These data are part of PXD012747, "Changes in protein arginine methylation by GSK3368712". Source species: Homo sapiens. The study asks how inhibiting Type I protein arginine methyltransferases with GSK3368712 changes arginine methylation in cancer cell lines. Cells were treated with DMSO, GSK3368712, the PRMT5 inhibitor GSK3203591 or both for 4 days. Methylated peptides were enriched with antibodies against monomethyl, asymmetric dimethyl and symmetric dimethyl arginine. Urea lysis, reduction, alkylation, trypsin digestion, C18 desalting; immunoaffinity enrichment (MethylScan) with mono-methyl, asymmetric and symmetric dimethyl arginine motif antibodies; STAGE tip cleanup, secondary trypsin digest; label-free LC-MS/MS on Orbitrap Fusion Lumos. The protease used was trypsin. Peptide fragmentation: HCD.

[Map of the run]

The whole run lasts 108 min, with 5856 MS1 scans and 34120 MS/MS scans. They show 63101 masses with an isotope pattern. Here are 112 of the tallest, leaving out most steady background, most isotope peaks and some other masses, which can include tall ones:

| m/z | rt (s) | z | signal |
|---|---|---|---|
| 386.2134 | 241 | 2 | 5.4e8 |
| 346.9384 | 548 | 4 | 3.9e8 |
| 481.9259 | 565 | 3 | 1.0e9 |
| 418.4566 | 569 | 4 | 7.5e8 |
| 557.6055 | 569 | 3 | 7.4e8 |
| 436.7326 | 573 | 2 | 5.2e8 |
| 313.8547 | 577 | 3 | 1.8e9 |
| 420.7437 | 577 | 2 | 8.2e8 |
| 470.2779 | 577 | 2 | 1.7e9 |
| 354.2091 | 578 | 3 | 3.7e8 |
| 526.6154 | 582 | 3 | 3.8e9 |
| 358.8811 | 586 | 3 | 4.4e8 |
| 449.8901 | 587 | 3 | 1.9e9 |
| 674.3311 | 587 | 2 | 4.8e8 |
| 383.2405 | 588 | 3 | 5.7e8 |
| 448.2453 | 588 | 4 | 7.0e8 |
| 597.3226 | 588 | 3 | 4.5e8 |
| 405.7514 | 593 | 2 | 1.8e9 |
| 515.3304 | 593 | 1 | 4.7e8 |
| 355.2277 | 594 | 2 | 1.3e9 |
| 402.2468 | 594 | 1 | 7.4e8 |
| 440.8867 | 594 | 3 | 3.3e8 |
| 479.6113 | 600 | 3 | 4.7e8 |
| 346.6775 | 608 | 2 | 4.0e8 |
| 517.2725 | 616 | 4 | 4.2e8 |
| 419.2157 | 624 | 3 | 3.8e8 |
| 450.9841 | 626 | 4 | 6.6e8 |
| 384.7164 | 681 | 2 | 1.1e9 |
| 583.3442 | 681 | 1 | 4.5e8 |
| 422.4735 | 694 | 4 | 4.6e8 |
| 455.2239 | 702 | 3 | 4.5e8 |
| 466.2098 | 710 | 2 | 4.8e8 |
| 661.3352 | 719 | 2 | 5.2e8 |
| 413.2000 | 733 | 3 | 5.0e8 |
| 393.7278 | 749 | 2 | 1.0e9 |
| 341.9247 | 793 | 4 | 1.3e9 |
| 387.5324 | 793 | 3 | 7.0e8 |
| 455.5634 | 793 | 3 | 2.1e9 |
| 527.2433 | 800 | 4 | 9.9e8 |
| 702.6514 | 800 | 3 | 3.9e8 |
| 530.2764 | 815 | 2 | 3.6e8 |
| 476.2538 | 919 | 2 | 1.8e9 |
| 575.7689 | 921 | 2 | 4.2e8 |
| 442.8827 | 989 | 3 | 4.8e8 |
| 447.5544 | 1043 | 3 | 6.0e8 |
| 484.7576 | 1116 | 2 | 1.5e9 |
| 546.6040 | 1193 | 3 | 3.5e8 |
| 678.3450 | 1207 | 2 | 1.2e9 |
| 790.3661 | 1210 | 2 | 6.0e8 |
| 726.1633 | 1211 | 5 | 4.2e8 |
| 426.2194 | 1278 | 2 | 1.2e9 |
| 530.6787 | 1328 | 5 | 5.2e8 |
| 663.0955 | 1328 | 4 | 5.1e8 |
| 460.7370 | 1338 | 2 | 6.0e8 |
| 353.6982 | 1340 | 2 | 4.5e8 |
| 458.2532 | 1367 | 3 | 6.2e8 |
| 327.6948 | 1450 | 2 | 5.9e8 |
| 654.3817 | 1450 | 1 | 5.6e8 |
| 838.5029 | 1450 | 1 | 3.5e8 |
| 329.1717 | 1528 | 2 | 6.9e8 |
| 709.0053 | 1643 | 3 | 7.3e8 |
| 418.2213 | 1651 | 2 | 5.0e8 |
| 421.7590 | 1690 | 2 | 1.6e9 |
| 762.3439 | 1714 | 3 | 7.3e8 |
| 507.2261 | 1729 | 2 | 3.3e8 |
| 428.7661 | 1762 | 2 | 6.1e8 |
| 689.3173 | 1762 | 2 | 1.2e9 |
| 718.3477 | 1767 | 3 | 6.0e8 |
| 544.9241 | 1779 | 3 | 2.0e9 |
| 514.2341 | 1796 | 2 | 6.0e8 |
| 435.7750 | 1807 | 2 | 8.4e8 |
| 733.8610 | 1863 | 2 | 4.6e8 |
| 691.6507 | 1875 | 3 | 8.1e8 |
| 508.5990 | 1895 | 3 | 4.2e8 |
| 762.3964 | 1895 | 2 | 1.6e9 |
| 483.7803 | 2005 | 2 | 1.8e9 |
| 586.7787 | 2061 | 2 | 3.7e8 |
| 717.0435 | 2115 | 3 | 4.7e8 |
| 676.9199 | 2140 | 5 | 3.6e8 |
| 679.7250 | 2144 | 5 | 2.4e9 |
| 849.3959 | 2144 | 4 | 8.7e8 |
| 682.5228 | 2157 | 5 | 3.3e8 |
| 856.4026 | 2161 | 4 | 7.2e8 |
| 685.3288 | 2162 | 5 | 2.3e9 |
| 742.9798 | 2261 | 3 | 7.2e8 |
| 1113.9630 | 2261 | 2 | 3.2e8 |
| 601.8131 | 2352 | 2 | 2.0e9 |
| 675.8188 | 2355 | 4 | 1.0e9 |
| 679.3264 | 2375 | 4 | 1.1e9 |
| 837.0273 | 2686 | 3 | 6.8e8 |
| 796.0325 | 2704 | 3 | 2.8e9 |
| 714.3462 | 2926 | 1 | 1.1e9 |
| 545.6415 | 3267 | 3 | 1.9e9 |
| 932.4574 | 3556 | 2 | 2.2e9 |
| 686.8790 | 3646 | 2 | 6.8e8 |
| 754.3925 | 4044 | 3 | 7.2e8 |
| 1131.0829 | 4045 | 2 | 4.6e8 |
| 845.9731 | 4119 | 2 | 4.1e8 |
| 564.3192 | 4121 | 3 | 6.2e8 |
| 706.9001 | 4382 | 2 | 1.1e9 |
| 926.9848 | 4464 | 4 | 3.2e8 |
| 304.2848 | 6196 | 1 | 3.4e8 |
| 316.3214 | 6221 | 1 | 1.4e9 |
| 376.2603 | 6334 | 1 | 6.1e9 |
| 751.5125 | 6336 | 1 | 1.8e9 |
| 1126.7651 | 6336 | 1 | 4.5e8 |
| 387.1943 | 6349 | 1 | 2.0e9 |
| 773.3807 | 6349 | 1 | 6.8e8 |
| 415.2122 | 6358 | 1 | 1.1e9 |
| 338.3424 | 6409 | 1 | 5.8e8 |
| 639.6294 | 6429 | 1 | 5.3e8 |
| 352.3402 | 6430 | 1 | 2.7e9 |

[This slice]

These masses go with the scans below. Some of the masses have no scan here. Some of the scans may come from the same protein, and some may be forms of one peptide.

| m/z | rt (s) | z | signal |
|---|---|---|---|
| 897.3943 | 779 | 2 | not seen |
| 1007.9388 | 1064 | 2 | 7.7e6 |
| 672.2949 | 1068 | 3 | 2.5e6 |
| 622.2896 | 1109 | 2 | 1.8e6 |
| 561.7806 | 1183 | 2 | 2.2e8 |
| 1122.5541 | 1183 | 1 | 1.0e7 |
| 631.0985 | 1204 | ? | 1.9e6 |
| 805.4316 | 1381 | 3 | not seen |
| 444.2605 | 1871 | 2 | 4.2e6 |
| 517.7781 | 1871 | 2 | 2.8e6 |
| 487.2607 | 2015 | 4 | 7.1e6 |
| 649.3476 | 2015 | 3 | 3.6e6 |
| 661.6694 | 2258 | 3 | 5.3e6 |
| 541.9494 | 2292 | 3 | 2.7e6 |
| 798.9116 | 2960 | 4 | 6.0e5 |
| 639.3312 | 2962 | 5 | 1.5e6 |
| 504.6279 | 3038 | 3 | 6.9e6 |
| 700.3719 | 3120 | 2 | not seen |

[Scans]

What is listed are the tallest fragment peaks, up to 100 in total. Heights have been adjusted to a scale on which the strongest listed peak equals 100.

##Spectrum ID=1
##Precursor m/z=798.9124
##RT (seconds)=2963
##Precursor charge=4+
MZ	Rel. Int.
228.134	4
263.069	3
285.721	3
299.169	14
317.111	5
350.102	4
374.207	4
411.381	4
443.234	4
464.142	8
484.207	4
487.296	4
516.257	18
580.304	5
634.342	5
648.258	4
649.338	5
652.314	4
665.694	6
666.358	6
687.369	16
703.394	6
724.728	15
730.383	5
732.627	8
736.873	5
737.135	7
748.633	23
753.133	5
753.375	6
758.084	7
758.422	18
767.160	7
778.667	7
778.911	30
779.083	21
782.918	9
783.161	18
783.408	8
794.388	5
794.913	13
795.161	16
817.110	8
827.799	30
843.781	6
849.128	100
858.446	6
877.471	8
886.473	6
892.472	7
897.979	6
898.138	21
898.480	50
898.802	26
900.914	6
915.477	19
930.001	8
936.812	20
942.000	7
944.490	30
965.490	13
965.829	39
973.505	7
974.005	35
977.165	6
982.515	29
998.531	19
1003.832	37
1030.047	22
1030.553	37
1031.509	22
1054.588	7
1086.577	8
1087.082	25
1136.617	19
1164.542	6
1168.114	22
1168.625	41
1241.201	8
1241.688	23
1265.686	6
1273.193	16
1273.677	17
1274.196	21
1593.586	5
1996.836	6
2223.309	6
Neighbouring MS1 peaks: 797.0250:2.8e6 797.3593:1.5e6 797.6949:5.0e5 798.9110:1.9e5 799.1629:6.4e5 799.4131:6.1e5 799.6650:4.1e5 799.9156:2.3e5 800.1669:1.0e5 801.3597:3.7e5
What each peak is: 634.342 is y5, 1031.509 is y8, 516.257 is y8++, 580.304 is y9++, 886.473 is y15++, 930.001 is y16++, 973.505 is y17++, 649.338 is y17+++, 1030.047 is y18++, 1086.577 is y19++, 724.728 is y19+++, 1168.114 is y20++, 779.083 is y20+++, 1273.193 is y22++, 849.128 is y22+++, 898.138 is y23+++, 965.490 is y25+++, 299.169 is b3, 648.258 is b6, 877.471 is y15-H2O++, 1054.588 is y19-CH4SO++, 484.207 is b5-NH3, 782.918 is precursor-CH4SO++++, 317.111 is NSD internal, 350.102 is SDM(ox) internal, 374.207 is PLY internal, 443.234 is SQGR(me) internal, 464.142 is NSDM(ox) internal, 898.480 is y23+++ isotope, 965.829 is y25+++ isotope, 1030.553 is y18++ isotope, 1168.625 is y20++ isotope
Top candidate: ALNSDM(ox)PLYILSSSQGR(me)GLKPHYAQLM(ox)R - good
Protein: Nonsense-mediated mRNA decay factor SMG8 (SMG8, Q8ND04)

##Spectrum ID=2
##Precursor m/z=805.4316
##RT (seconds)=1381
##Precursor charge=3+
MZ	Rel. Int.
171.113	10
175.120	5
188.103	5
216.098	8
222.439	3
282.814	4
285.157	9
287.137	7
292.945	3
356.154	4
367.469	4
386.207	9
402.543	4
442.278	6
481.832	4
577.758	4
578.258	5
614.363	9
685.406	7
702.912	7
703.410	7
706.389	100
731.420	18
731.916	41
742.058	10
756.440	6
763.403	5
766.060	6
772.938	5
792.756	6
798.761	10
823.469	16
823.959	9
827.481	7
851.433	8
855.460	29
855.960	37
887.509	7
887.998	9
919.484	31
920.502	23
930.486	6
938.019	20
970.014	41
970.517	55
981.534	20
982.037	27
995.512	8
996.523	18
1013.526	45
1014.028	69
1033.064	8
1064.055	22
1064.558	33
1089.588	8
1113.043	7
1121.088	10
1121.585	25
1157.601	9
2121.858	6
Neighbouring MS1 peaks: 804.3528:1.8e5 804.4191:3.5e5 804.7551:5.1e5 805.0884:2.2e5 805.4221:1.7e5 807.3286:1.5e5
What each peak is: no assignments
Top candidate: unidentified

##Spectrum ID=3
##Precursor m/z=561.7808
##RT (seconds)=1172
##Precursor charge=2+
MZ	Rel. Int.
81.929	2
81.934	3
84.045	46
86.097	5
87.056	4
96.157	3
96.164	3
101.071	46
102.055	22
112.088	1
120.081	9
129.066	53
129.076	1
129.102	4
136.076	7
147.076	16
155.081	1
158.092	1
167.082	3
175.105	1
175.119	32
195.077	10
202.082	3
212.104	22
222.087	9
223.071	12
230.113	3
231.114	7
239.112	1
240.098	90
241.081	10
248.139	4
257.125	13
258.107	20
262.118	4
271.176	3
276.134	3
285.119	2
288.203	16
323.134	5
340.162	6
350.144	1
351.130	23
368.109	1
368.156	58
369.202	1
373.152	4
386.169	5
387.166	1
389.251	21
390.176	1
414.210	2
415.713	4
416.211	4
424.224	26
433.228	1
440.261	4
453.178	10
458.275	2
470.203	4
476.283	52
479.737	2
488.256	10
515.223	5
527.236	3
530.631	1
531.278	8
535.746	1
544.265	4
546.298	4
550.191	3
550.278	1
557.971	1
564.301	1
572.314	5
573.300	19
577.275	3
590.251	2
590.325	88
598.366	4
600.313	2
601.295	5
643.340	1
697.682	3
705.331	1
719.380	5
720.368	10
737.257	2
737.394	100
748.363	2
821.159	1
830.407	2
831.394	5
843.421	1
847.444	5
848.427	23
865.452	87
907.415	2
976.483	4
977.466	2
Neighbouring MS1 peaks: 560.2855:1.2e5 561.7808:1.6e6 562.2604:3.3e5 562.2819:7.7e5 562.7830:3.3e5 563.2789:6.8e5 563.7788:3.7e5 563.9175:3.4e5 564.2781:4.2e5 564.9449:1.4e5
What each peak is: 175.119 is y1, 288.203 is y2, 389.251 is y3, 476.283 is y4, 590.325 is y5, 737.394 is y6, 369.202 is y6++, 865.452 is y7, 433.228 is y7++, 258.107 is b2, 386.169 is b3, 158.092 is y1-NH3, 271.176 is y2-NH3, 458.275 is y4-H2O, 572.314 is y5-H2O, 573.300 is y5-NH3, 719.380 is y6-H2O, 720.368 is y6-NH3, 847.444 is y7-H2O, 848.427 is y7-NH3, 424.224 is y7-H2O++, 976.483 is y8-NH3, 488.256 is y8-H2O++, 240.098 is b2-H2O, 241.081 is b2-NH3, 368.156 is b3-H2O, 515.223 is b4-H2O, 102.055 is a1, 230.113 is a2, 202.082 is NS internal, 248.139 is QF-CO internal, 257.125 is QQ internal, 262.118 is FN internal, 276.134 is QF internal, 390.176 is QFN internal, 416.211 is NSTI internal, 84.045 is imm E-H2O, 86.097 is imm L/I, 87.056 is imm N, 101.071 is imm Q, 112.088 is imm R-NH3, 120.081 is imm F
Top candidate: EQQFNSTIR - firm

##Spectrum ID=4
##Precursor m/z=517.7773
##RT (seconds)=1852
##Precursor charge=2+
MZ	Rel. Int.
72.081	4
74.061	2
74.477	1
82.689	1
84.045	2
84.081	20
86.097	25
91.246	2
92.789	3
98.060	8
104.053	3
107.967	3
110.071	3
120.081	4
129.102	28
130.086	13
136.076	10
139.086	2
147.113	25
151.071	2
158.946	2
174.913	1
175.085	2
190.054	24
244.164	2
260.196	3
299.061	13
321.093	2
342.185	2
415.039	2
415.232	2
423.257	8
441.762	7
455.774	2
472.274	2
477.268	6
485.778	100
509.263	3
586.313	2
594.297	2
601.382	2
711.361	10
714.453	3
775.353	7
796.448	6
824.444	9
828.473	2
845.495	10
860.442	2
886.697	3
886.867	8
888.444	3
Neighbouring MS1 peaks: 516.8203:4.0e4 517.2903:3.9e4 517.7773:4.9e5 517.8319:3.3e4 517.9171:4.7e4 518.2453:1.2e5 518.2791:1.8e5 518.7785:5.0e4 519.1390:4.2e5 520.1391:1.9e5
What each peak is: 147.113 is y1, 260.196 is y2, 601.382 is y5, 714.453 is y6, 845.495 is y7, 423.257 is y7++, 190.054 is b1, 321.093 is b2, 775.353 is b6, 888.444 is b7, 129.102 is y1-H2O, 130.086 is y1-NH3, 828.473 is y7-NH3, 711.361 is b6-CH4SO, 824.444 is b7-CH4SO, 860.442 is a7, 485.778 is precursor-CH4SO++, 509.263 is precursor-NH3++, 342.185 is R(me)GN internal, 84.081 is imm K-NH3, 86.097 is imm L/I, 104.053 is imm M
Top candidate: (ac)-M(ox)MLR(me)GNLK - firm
Protein: Paraspeckle component 1 (PSPC1, Q8WXF1)

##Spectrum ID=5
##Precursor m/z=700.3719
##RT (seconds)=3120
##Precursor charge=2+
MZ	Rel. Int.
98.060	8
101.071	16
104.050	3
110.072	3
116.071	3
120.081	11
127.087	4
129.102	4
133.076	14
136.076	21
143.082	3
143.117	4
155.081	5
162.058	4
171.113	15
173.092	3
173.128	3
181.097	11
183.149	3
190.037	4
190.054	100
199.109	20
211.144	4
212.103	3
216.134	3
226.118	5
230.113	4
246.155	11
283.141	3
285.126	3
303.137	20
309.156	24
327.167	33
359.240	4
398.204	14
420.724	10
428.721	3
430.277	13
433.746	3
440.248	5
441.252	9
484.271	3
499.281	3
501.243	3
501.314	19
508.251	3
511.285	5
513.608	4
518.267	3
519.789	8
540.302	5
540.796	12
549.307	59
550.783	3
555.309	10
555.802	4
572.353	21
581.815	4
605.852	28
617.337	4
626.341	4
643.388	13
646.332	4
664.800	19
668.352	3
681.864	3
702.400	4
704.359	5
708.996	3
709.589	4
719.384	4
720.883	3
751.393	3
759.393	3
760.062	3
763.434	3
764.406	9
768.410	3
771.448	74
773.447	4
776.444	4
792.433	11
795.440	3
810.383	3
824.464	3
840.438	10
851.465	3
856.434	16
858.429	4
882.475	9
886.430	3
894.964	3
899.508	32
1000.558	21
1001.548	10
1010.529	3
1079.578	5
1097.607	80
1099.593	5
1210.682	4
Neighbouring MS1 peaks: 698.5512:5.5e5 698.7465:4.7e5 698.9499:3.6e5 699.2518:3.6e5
What each peak is: 246.155 is y2, 359.240 is y3, 430.277 is y4, 501.314 is y5, 572.353 is y6, 643.388 is y7, 771.448 is y9, 899.508 is y10, 1000.558 is y11, 1097.607 is y12, 549.307 is y12++, 1210.682 is y13, 605.852 is y13++, 190.054 is b1, 303.137 is b2, 501.243 is b4, 882.475 is y10-NH3, 540.302 is y12-H2O++, 540.796 is y12-NH3++, 285.126 is b2-H2O, 810.383 is b8-H2O, 162.058 is a1, 143.082 is AA internal, 143.117 is LG-CO internal, 171.113 is LG internal, 181.097 is PT-H2O internal, 183.149 is LP-CO internal, 199.109 is PT internal, 211.144 is LP internal, 212.103 is TQ-H2O internal, 230.113 is TQ internal, 309.156 is PTQ-H2O internal, 327.167 is PTQ internal, 398.204 is PTQA internal, 440.248 is LPTQ internal, 101.071 is imm Q
Top candidate: (ac)-M(ox)LPTQAGAAAALGR(me) - firm
Protein: Serum response factor (SRF, P11831)

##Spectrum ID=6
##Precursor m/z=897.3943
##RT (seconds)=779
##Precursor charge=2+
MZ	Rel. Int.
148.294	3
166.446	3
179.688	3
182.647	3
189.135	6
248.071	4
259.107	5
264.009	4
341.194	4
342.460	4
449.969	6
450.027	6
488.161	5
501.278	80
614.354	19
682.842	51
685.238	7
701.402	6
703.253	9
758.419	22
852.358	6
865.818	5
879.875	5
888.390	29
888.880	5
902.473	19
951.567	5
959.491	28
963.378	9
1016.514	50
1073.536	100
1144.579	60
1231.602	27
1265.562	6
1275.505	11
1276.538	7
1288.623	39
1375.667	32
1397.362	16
What each peak is: 189.135 is y1, 501.278 is y4, 614.354 is y5, 701.402 is y6, 758.419 is y7, 902.473 is y9, 959.491 is y10, 1016.514 is y11, 1073.536 is y12, 1144.579 is y13, 1231.602 is y14, 1288.623 is y15, 1375.667 is y16, 259.107 is b4, 488.161 is b6-H2O, 703.253 is b9-H2O, 1275.505 is b17-H2O, 888.390 is precursor-H2O++, 888.880 is precursor-NH3++, 248.071 is SC(cam) internal
Top candidate: GGGSC(cam)SGSAGGGGSGSLPSQR(me) - firm
Protein: Protein CASC3 (CASC3, O15234)

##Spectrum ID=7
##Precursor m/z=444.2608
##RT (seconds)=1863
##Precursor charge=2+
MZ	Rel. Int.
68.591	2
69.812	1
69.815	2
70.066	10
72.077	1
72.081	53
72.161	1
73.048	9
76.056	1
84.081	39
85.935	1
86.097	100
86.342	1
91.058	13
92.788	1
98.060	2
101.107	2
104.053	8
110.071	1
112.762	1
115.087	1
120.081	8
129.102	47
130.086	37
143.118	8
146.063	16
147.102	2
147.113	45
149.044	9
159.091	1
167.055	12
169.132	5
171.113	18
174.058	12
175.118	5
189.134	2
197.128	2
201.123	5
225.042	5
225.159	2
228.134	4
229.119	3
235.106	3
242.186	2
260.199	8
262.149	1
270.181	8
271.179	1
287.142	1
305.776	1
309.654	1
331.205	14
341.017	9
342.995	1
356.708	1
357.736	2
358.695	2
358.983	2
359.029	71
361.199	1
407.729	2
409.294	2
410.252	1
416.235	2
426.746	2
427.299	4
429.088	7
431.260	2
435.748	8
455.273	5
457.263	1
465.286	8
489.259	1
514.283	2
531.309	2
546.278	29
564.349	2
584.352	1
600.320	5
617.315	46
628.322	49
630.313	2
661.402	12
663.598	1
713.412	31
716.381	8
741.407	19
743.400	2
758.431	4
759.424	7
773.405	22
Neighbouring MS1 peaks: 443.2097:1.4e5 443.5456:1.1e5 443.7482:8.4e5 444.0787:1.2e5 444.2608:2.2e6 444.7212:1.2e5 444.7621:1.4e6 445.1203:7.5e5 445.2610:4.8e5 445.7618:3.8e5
Against scan 4, this peptide measures about 147.03 Da lighter. Recurring here: scan 4's y1 and y2. Moved by the same mass: that scan's b2 to 174.058 (b1 here), b6 to 628.322 (b5 here), b7 to 741.407 (b6 here).
What each peak is: 147.113 is y1, 260.199 is y2, 431.260 is y4, 357.736 is y6++, 174.058 is b1, 287.142 is b2, 457.263 is b3, 514.283 is b4, 628.322 is b5, 741.407 is b6, 129.102 is y1-H2O, 130.086 is y1-NH3, 242.186 is y2-H2O, 584.352 is y5-NH3, 146.063 is a1, 713.412 is a6, 435.748 is precursor-NH3++, 455.273 is LR(me)GN internal, 84.081 is imm K-NH3, 86.097 is imm L/I, 101.107 is imm K, 104.053 is imm M
Top candidate: (ac)-MLR(me)GNLK - firm
Protein: Paraspeckle component 1 (PSPC1, Q8WXF1)

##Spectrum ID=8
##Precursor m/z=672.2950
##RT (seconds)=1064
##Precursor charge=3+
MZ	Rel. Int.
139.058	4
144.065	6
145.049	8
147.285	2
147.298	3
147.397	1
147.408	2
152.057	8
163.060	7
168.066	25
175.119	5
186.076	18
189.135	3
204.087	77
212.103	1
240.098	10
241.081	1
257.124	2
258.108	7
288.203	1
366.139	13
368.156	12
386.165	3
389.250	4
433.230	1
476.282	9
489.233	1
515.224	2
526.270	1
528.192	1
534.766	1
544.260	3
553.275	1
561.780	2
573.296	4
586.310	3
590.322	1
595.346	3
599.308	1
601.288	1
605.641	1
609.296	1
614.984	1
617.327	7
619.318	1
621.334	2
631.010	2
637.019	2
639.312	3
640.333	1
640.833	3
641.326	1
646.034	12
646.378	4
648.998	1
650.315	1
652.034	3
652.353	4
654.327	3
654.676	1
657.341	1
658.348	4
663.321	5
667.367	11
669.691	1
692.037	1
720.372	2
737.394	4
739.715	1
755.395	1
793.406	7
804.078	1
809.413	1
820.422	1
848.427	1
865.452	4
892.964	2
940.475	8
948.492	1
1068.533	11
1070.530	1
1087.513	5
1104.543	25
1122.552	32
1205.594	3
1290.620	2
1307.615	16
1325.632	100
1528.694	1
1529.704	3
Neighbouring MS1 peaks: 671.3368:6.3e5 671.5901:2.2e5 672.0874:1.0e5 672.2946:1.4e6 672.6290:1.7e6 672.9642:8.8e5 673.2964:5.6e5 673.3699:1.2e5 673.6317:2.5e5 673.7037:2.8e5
What each peak is: 175.119 is y1, 288.203 is y2, 389.250 is y3, 476.282 is y4, 590.322 is y5, 737.394 is y6, 865.452 is y7, 433.230 is y7++, 258.108 is b2, 386.165 is b3, 573.296 is y5-NH3, 720.372 is y6-NH3, 848.427 is y7-NH3, 240.098 is b2-H2O, 241.081 is b2-NH3, 368.156 is b3-H2O, 515.224 is b4-H2O, 144.065 is HexNAc fragment oxonium, 168.066 is HexNAc-2H2O oxonium, 186.076 is HexNAc-H2O oxonium, 204.087 is HexNAc oxonium, 366.139 is HexHexNAc oxonium, 528.192 is Hex2HexNAc oxonium, 561.780 is Y0++, 663.321 is Y1++, 1122.552 is Y0, 1325.632 is Y1, 257.124 is QQ internal
Top candidate: EQQFN(HexNAc2Hex3)STIR - good

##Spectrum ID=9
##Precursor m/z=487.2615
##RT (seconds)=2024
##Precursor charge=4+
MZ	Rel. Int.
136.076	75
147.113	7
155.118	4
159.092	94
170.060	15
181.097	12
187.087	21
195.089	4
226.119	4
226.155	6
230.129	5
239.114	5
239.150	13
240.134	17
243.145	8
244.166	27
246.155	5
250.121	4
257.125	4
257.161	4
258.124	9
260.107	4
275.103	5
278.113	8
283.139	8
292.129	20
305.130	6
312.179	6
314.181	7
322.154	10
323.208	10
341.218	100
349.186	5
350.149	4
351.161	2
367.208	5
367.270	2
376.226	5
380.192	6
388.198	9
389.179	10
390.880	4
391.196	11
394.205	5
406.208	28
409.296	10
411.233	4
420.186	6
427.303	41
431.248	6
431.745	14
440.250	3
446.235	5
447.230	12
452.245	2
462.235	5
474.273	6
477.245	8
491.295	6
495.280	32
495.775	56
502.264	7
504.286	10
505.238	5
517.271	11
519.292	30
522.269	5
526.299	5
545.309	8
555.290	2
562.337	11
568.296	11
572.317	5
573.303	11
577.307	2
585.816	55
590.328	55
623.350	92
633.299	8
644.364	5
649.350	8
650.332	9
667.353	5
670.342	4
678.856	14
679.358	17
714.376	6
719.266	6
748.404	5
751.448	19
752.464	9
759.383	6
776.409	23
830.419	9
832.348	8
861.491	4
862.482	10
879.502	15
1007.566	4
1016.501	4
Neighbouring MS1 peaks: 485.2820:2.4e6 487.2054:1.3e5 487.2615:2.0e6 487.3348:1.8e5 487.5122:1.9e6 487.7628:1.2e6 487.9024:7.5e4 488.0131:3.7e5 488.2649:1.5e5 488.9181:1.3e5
What each peak is: 147.113 is y1, 244.166 is y2, 341.218 is y3, 526.299 is y5, 623.350 is y6, 312.179 is y6++, 751.448 is y7, 376.226 is y7++, 879.502 is y8, 440.250 is y8++, 1007.566 is y9, 504.286 is y9++, 585.816 is y10++, 390.880 is y10+++, 678.856 is y11++, 714.376 is y12++, 243.145 is b2, 406.208 is b3, 519.292 is b4, 590.328 is b5, 776.409 is b6, 568.296 is b14+++, 226.155 is y2-H2O, 323.208 is y3-H2O, 452.245 is y4-NH3, 862.482 is y8-NH3, 431.745 is y8-NH3++, 495.775 is y9-NH3++, 577.307 is y10-NH3++, 670.342 is y11-NH3++, 226.119 is b2-NH3, 388.198 is b3-H2O, 389.179 is b3-NH3, 502.264 is b4-NH3, 572.317 is b5-H2O, 573.303 is b5-NH3, 759.383 is b6-NH3, 380.192 is b6-NH3++, 491.295 is a4, 562.337 is a5, 649.350 is precursor+++, 230.129 is AW-CO internal, 250.121 is NY-CO internal, 257.125 is QQ internal, 257.161 is QK internal, 258.124 is AW internal, 278.113 is NY internal, 283.139 is PGQ internal, 292.129 is YQ internal, 322.154 is WY-CO internal, 350.149 is WY internal, 391.196 is NYL internal, 411.233 is QKPG internal, 420.186 is YQQ internal, 462.235 is NYLA internal, 477.245 is PGQPP internal, 136.076 is imm Y, 159.092 is imm W, 679.358 is y11++ isotope
Top candidate: KNYLAWYQQKPGQPPK - firm
Protein: Immunoglobulin kappa variable 4-1 (IGKV4-1, P06312)

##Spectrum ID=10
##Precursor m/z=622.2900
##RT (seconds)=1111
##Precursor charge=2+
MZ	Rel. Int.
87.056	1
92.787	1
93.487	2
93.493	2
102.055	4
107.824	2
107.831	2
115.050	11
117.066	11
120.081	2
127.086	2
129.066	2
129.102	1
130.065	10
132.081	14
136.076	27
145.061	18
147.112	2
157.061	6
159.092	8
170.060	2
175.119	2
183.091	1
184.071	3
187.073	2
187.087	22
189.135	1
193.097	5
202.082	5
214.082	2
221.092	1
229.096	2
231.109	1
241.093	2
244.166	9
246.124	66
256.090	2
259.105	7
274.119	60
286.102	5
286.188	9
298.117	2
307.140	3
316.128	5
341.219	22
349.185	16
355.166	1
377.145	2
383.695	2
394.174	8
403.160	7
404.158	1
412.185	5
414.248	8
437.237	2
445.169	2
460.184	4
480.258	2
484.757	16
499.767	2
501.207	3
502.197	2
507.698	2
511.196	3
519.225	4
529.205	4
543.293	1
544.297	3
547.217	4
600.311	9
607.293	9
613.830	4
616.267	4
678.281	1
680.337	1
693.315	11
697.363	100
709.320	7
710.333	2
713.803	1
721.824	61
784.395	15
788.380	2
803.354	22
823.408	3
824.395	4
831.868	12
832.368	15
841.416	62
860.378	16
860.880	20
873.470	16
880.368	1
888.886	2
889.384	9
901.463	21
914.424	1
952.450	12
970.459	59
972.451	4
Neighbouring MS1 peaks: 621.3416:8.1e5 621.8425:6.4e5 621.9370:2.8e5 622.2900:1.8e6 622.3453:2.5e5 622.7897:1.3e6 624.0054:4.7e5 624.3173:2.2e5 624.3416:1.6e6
What each peak is: 189.135 is y1, 286.188 is y2, 414.248 is y3, 543.293 is y4, 600.311 is y5, 697.363 is y6, 349.185 is y6++, 784.395 is y7, 841.416 is y8, 970.459 is y9, 274.119 is b2, 403.160 is b3, 460.184 is b4, 547.217 is b5, 680.337 is y6-NH3, 383.695 is y7-H2O++, 823.408 is y8-H2O, 824.395 is y8-NH3, 952.450 is y9-H2O, 529.205 is b5-H2O, 246.124 is a2, 117.066 is GS-CO internal, 145.061 is GS internal, 187.073 is EG internal, 298.117 is WE-H2O internal, 316.128 is WE internal, 412.185 is PGEQ internal, 102.055 is imm E, 159.092 is imm W
Top candidate: SWEGSPGEQPR(me) - firm
Protein: Coiled-coil domain-containing protein 9 (CCDC9, Q9Y3X0)

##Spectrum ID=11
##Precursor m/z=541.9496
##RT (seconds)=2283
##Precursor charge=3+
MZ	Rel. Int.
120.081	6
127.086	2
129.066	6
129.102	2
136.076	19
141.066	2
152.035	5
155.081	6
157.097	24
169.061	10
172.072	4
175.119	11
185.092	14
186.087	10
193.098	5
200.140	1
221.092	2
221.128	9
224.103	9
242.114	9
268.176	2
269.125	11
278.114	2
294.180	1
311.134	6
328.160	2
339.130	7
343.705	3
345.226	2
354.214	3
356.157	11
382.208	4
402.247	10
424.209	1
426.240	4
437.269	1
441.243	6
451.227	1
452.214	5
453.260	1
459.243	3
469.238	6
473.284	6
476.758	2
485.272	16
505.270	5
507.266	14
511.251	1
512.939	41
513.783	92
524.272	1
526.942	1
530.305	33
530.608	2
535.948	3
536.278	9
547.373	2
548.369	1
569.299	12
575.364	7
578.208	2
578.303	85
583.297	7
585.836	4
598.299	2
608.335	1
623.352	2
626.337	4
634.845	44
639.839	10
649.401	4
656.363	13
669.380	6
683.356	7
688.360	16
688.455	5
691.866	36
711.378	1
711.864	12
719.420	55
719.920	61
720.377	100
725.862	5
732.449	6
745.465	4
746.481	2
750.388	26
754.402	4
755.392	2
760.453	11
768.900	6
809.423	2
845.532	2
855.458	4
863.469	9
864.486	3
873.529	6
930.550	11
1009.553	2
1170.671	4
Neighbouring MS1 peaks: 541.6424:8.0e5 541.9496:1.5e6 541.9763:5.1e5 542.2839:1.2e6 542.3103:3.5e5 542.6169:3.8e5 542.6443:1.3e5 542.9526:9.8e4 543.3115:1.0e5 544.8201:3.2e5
What each peak is: 175.119 is y1, 345.226 is y3, 343.705 is y7++, 485.272 is y9++, 513.783 is y10++, 578.303 is y11++, 634.845 is y12++, 691.866 is y13++, 720.377 is y14++, 768.900 is y15++, 512.939 is y15+++, 185.092 is b2, 242.114 is b3, 356.157 is b4, 469.238 is b5, 669.380 is y7-NH3, 855.458 is y8-NH3, 476.758 is y9-NH3++, 505.270 is y10-NH3++, 569.299 is y11-H2O++, 626.337 is y12-NH3++, 683.356 is y13-NH3++, 711.378 is y14-H2O++, 711.864 is y14-NH3++, 224.103 is b3-H2O, 339.130 is b4-NH3, 451.227 is b5-H2O, 452.214 is b5-NH3, 157.097 is a2, 328.160 is a4, 441.243 is a5, 535.948 is precursor-H2O+++, 536.278 is precursor-NH3+++, 127.086 is PG-CO internal, 155.081 is PG internal, 172.072 is GN internal, 269.125 is PGN internal, 382.208 is PGNL internal, 511.251 is PGNLE internal
Top candidate: SPGNLEGPWGGGR(me)GLR - firm
Protein: Putative GTP-binding protein 6 (GTPBP6, O43824)

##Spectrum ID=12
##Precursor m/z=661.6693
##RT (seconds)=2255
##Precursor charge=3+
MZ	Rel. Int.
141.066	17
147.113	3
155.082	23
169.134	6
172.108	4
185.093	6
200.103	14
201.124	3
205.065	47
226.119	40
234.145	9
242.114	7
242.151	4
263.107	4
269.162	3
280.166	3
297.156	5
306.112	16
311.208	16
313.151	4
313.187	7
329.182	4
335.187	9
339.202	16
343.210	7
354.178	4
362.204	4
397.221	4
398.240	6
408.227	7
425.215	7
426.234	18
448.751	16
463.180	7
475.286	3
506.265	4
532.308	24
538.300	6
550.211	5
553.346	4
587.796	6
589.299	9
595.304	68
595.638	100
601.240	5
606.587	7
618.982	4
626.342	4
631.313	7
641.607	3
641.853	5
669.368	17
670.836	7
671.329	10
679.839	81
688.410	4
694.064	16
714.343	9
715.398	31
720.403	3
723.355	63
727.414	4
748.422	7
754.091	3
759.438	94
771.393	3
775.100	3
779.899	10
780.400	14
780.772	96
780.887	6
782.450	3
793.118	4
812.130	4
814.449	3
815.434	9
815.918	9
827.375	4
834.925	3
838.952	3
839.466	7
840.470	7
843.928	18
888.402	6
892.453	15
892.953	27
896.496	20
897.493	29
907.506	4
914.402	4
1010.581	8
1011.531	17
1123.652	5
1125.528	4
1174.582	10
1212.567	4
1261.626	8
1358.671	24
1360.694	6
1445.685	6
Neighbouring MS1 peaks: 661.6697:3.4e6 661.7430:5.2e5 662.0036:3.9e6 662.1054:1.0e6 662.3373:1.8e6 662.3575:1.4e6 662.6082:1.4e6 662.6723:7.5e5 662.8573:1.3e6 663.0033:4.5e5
What each peak is: 147.113 is y1, 234.145 is y2, 362.204 is y3, 475.286 is y4, 532.308 is y5, 669.368 is y6, 335.187 is y6++, 782.450 is y7, 839.466 is y8, 896.496 is y9, 448.751 is y9++, 1011.531 is y10, 506.265 is y10++, 1174.582 is y11, 587.796 is y11++, 1261.626 is y12, 631.313 is y12++, 1358.671 is y13, 679.839 is y13++, 723.355 is y14++, 779.899 is y15++, 843.928 is y17++, 892.453 is y18++, 595.304 is y18+++, 618.982 is y19+++, 200.103 is b3, 297.156 is b4, 354.178 is b5, 425.215 is b6, 538.300 is b7, 670.836 is y13-H2O++, 671.329 is y13-NH3++, 714.343 is y14-H2O++, 834.925 is y17-H2O++, 172.108 is a3, 269.162 is a4, 397.221 is a6, 226.119 is GAP internal, 242.151 is GAL internal, 329.182 is LQS internal, 339.202 is PGAL internal, 426.234 is PGALS internal, 463.180 is PSYD internal, 595.638 is y18+++ isotope, 780.400 is y15++ isotope, 840.470 is y8 isotope, 892.953 is y18++ isotope
Top candidate: AGAPGALSPSYDGGLHGLQSK - firm
Protein: Transcription factor E2-alpha (TCF3, P15923)

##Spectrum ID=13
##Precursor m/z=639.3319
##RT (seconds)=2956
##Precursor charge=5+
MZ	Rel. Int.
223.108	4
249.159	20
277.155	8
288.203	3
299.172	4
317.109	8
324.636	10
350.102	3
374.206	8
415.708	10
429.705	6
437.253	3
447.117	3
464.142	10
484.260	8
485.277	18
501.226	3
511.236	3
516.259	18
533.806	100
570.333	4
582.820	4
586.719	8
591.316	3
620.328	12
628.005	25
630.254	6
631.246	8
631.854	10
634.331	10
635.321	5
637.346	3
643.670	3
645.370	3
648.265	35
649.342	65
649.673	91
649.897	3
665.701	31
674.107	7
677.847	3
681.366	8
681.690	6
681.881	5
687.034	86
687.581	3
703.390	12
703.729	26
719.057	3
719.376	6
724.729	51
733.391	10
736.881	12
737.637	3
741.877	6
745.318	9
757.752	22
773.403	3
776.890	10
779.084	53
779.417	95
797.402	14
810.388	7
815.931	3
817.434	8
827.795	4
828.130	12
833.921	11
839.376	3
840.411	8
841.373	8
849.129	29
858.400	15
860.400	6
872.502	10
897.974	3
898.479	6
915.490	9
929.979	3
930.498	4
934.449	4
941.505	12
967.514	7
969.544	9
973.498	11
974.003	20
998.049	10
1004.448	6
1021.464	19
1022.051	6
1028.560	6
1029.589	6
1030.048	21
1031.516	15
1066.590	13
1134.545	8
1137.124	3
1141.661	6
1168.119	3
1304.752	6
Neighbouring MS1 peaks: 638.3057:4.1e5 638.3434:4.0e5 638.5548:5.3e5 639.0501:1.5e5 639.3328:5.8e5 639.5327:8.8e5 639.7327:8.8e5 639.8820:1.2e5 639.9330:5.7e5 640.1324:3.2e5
Same neutral mass as scan 1, in a different charge state and at about the same time. Shared peaks include that scan's y8++, y17++, y17+++, y18++, y19+++, y20++, y20+++ and y22+++.
What each peak is: 634.331 is y5, 797.402 is y6, 934.449 is y7, 1031.516 is y8, 516.259 is y8++, 591.316 is y15+++, 929.979 is y16++, 620.328 is y16+++, 973.498 is y17++, 649.342 is y17+++, 1030.048 is y18++, 687.034 is y18+++, 724.729 is y19+++, 1168.119 is y20++, 779.084 is y20+++, 849.129 is y22+++, 299.172 is b3, 501.226 is b5, 648.265 is b6, 745.318 is b7, 858.400 is b8, 1021.464 is b9, 1134.545 is b10, 570.333 is y5-CH4SO, 967.514 is y8-CH4SO, 484.260 is y8-CH4SO++, 941.505 is y17-CH4SO++, 998.049 is y18-CH4SO++, 630.254 is b6-H2O, 631.246 is b6-NH3, 841.373 is b8-NH3, 1004.448 is b9-NH3, 317.109 is NSD internal, 350.102 is SDM(ox) internal, 374.206 is PLY internal, 464.142 is NSDM(ox) internal, 649.673 is y17+++ isotope, 779.417 is y20+++ isotope, 974.003 is y17++ isotope
Top candidate: ALNSDM(ox)PLYILSSSQGR(me)GLKPHYAQLM(ox)R - good; alternatively ALNSDM(ox)PLYILSSSQGRGLK(me)PHYAQLM(ox)R - speculative
Localization is not certain.
Protein: Nonsense-mediated mRNA decay factor SMG8 (SMG8, Q8ND04)

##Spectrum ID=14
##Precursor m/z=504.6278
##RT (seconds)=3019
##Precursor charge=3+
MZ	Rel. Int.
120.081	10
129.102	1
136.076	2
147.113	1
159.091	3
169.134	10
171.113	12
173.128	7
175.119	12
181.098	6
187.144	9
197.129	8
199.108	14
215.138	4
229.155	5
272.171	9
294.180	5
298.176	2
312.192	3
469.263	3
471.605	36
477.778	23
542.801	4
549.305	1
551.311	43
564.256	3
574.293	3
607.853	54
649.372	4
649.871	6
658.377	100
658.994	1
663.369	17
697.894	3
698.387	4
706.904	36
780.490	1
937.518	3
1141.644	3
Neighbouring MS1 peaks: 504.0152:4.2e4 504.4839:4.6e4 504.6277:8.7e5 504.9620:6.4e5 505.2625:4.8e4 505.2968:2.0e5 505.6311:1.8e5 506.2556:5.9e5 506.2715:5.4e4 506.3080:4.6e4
What each peak is: 175.119 is y1, 574.293 is y5, 477.778 is y8++, 551.311 is y9++, 607.853 is y10++, 658.377 is y11++, 706.904 is y12++, 471.605 is y12+++, 197.129 is b2, 298.176 is b3, 937.518 is y8-NH3, 469.263 is y8-NH3++, 542.801 is y9-NH3++, 649.372 is y11-H2O++, 697.894 is y12-H2O++, 698.387 is y12-NH3++, 169.134 is a2, 171.113 is PT-CO internal, 181.098 is PT-H2O internal, 187.144 is TI-CO internal, 199.108 is PT internal, 215.138 is TI internal, 294.180 is PTI-H2O internal, 312.192 is PTI internal, 120.081 is imm F, 649.871 is y11-H2O++ isotope
Top candidate: VPTIFPLR(me)GVNER - firm
Protein: THAP domain-containing protein 11 (THAP11, Q96EK4)

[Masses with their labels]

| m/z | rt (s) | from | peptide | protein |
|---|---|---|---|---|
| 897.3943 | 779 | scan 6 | GGGSC(cam)SGSAGGGGSGSLPSQR(me) | CASC3 |
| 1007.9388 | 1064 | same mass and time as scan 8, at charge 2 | EQQFN(HexNAc2Hex3)STIR | - |
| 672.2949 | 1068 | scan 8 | EQQFN(HexNAc2Hex3)STIR | - |
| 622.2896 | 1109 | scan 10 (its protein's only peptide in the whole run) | SWEGSPGEQPR(me) | CCDC9 (rests on one peptide) |
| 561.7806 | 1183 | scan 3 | EQQFNSTIR | - |
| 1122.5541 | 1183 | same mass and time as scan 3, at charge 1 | EQQFNSTIR | - |
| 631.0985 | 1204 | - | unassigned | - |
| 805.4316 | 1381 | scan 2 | unassigned | - |
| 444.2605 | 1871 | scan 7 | (ac)-MLR(me)GNLK | PSPC1 |
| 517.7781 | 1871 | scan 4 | (ac)-M(ox)MLR(me)GNLK | PSPC1 |
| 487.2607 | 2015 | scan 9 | KNYLAWYQQKPGQPPK | IGKV4-1 |
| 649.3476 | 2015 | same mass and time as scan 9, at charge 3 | KNYLAWYQQKPGQPPK | IGKV4-1 |
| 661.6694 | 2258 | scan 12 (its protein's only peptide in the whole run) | AGAPGALSPSYDGGLHGLQSK | TCF3 (rests on one peptide) |
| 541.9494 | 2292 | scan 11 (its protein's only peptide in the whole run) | SPGNLEGPWGGGR(me)GLR | GTPBP6 (rests on one peptide) |
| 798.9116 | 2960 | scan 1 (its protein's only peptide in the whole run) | ALNSDM(ox)PLYILSSSQGR(me)GLKPHYAQLM(ox)R | SMG8 (rests on one peptide) |
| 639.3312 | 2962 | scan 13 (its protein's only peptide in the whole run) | ALNSDM(ox)PLYILSSSQGR(me)GLKPHYAQLM(ox)R (site uncertain) | SMG8 (rests on one peptide) |
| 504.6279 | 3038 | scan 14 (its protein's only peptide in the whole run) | VPTIFPLR(me)GVNER | THAP11 (rests on one peptide) |
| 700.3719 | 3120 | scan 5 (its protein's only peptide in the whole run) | (ac)-M(ox)LPTQAGAAAALGR(me) | SRF (rests on one peptide) |

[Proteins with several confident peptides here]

- Scans 4 and 7: 2 peptides of Paraspeckle component 1 (PSPC1, Q8WXF1). These scans cover residues 1-8 of its 523 residues.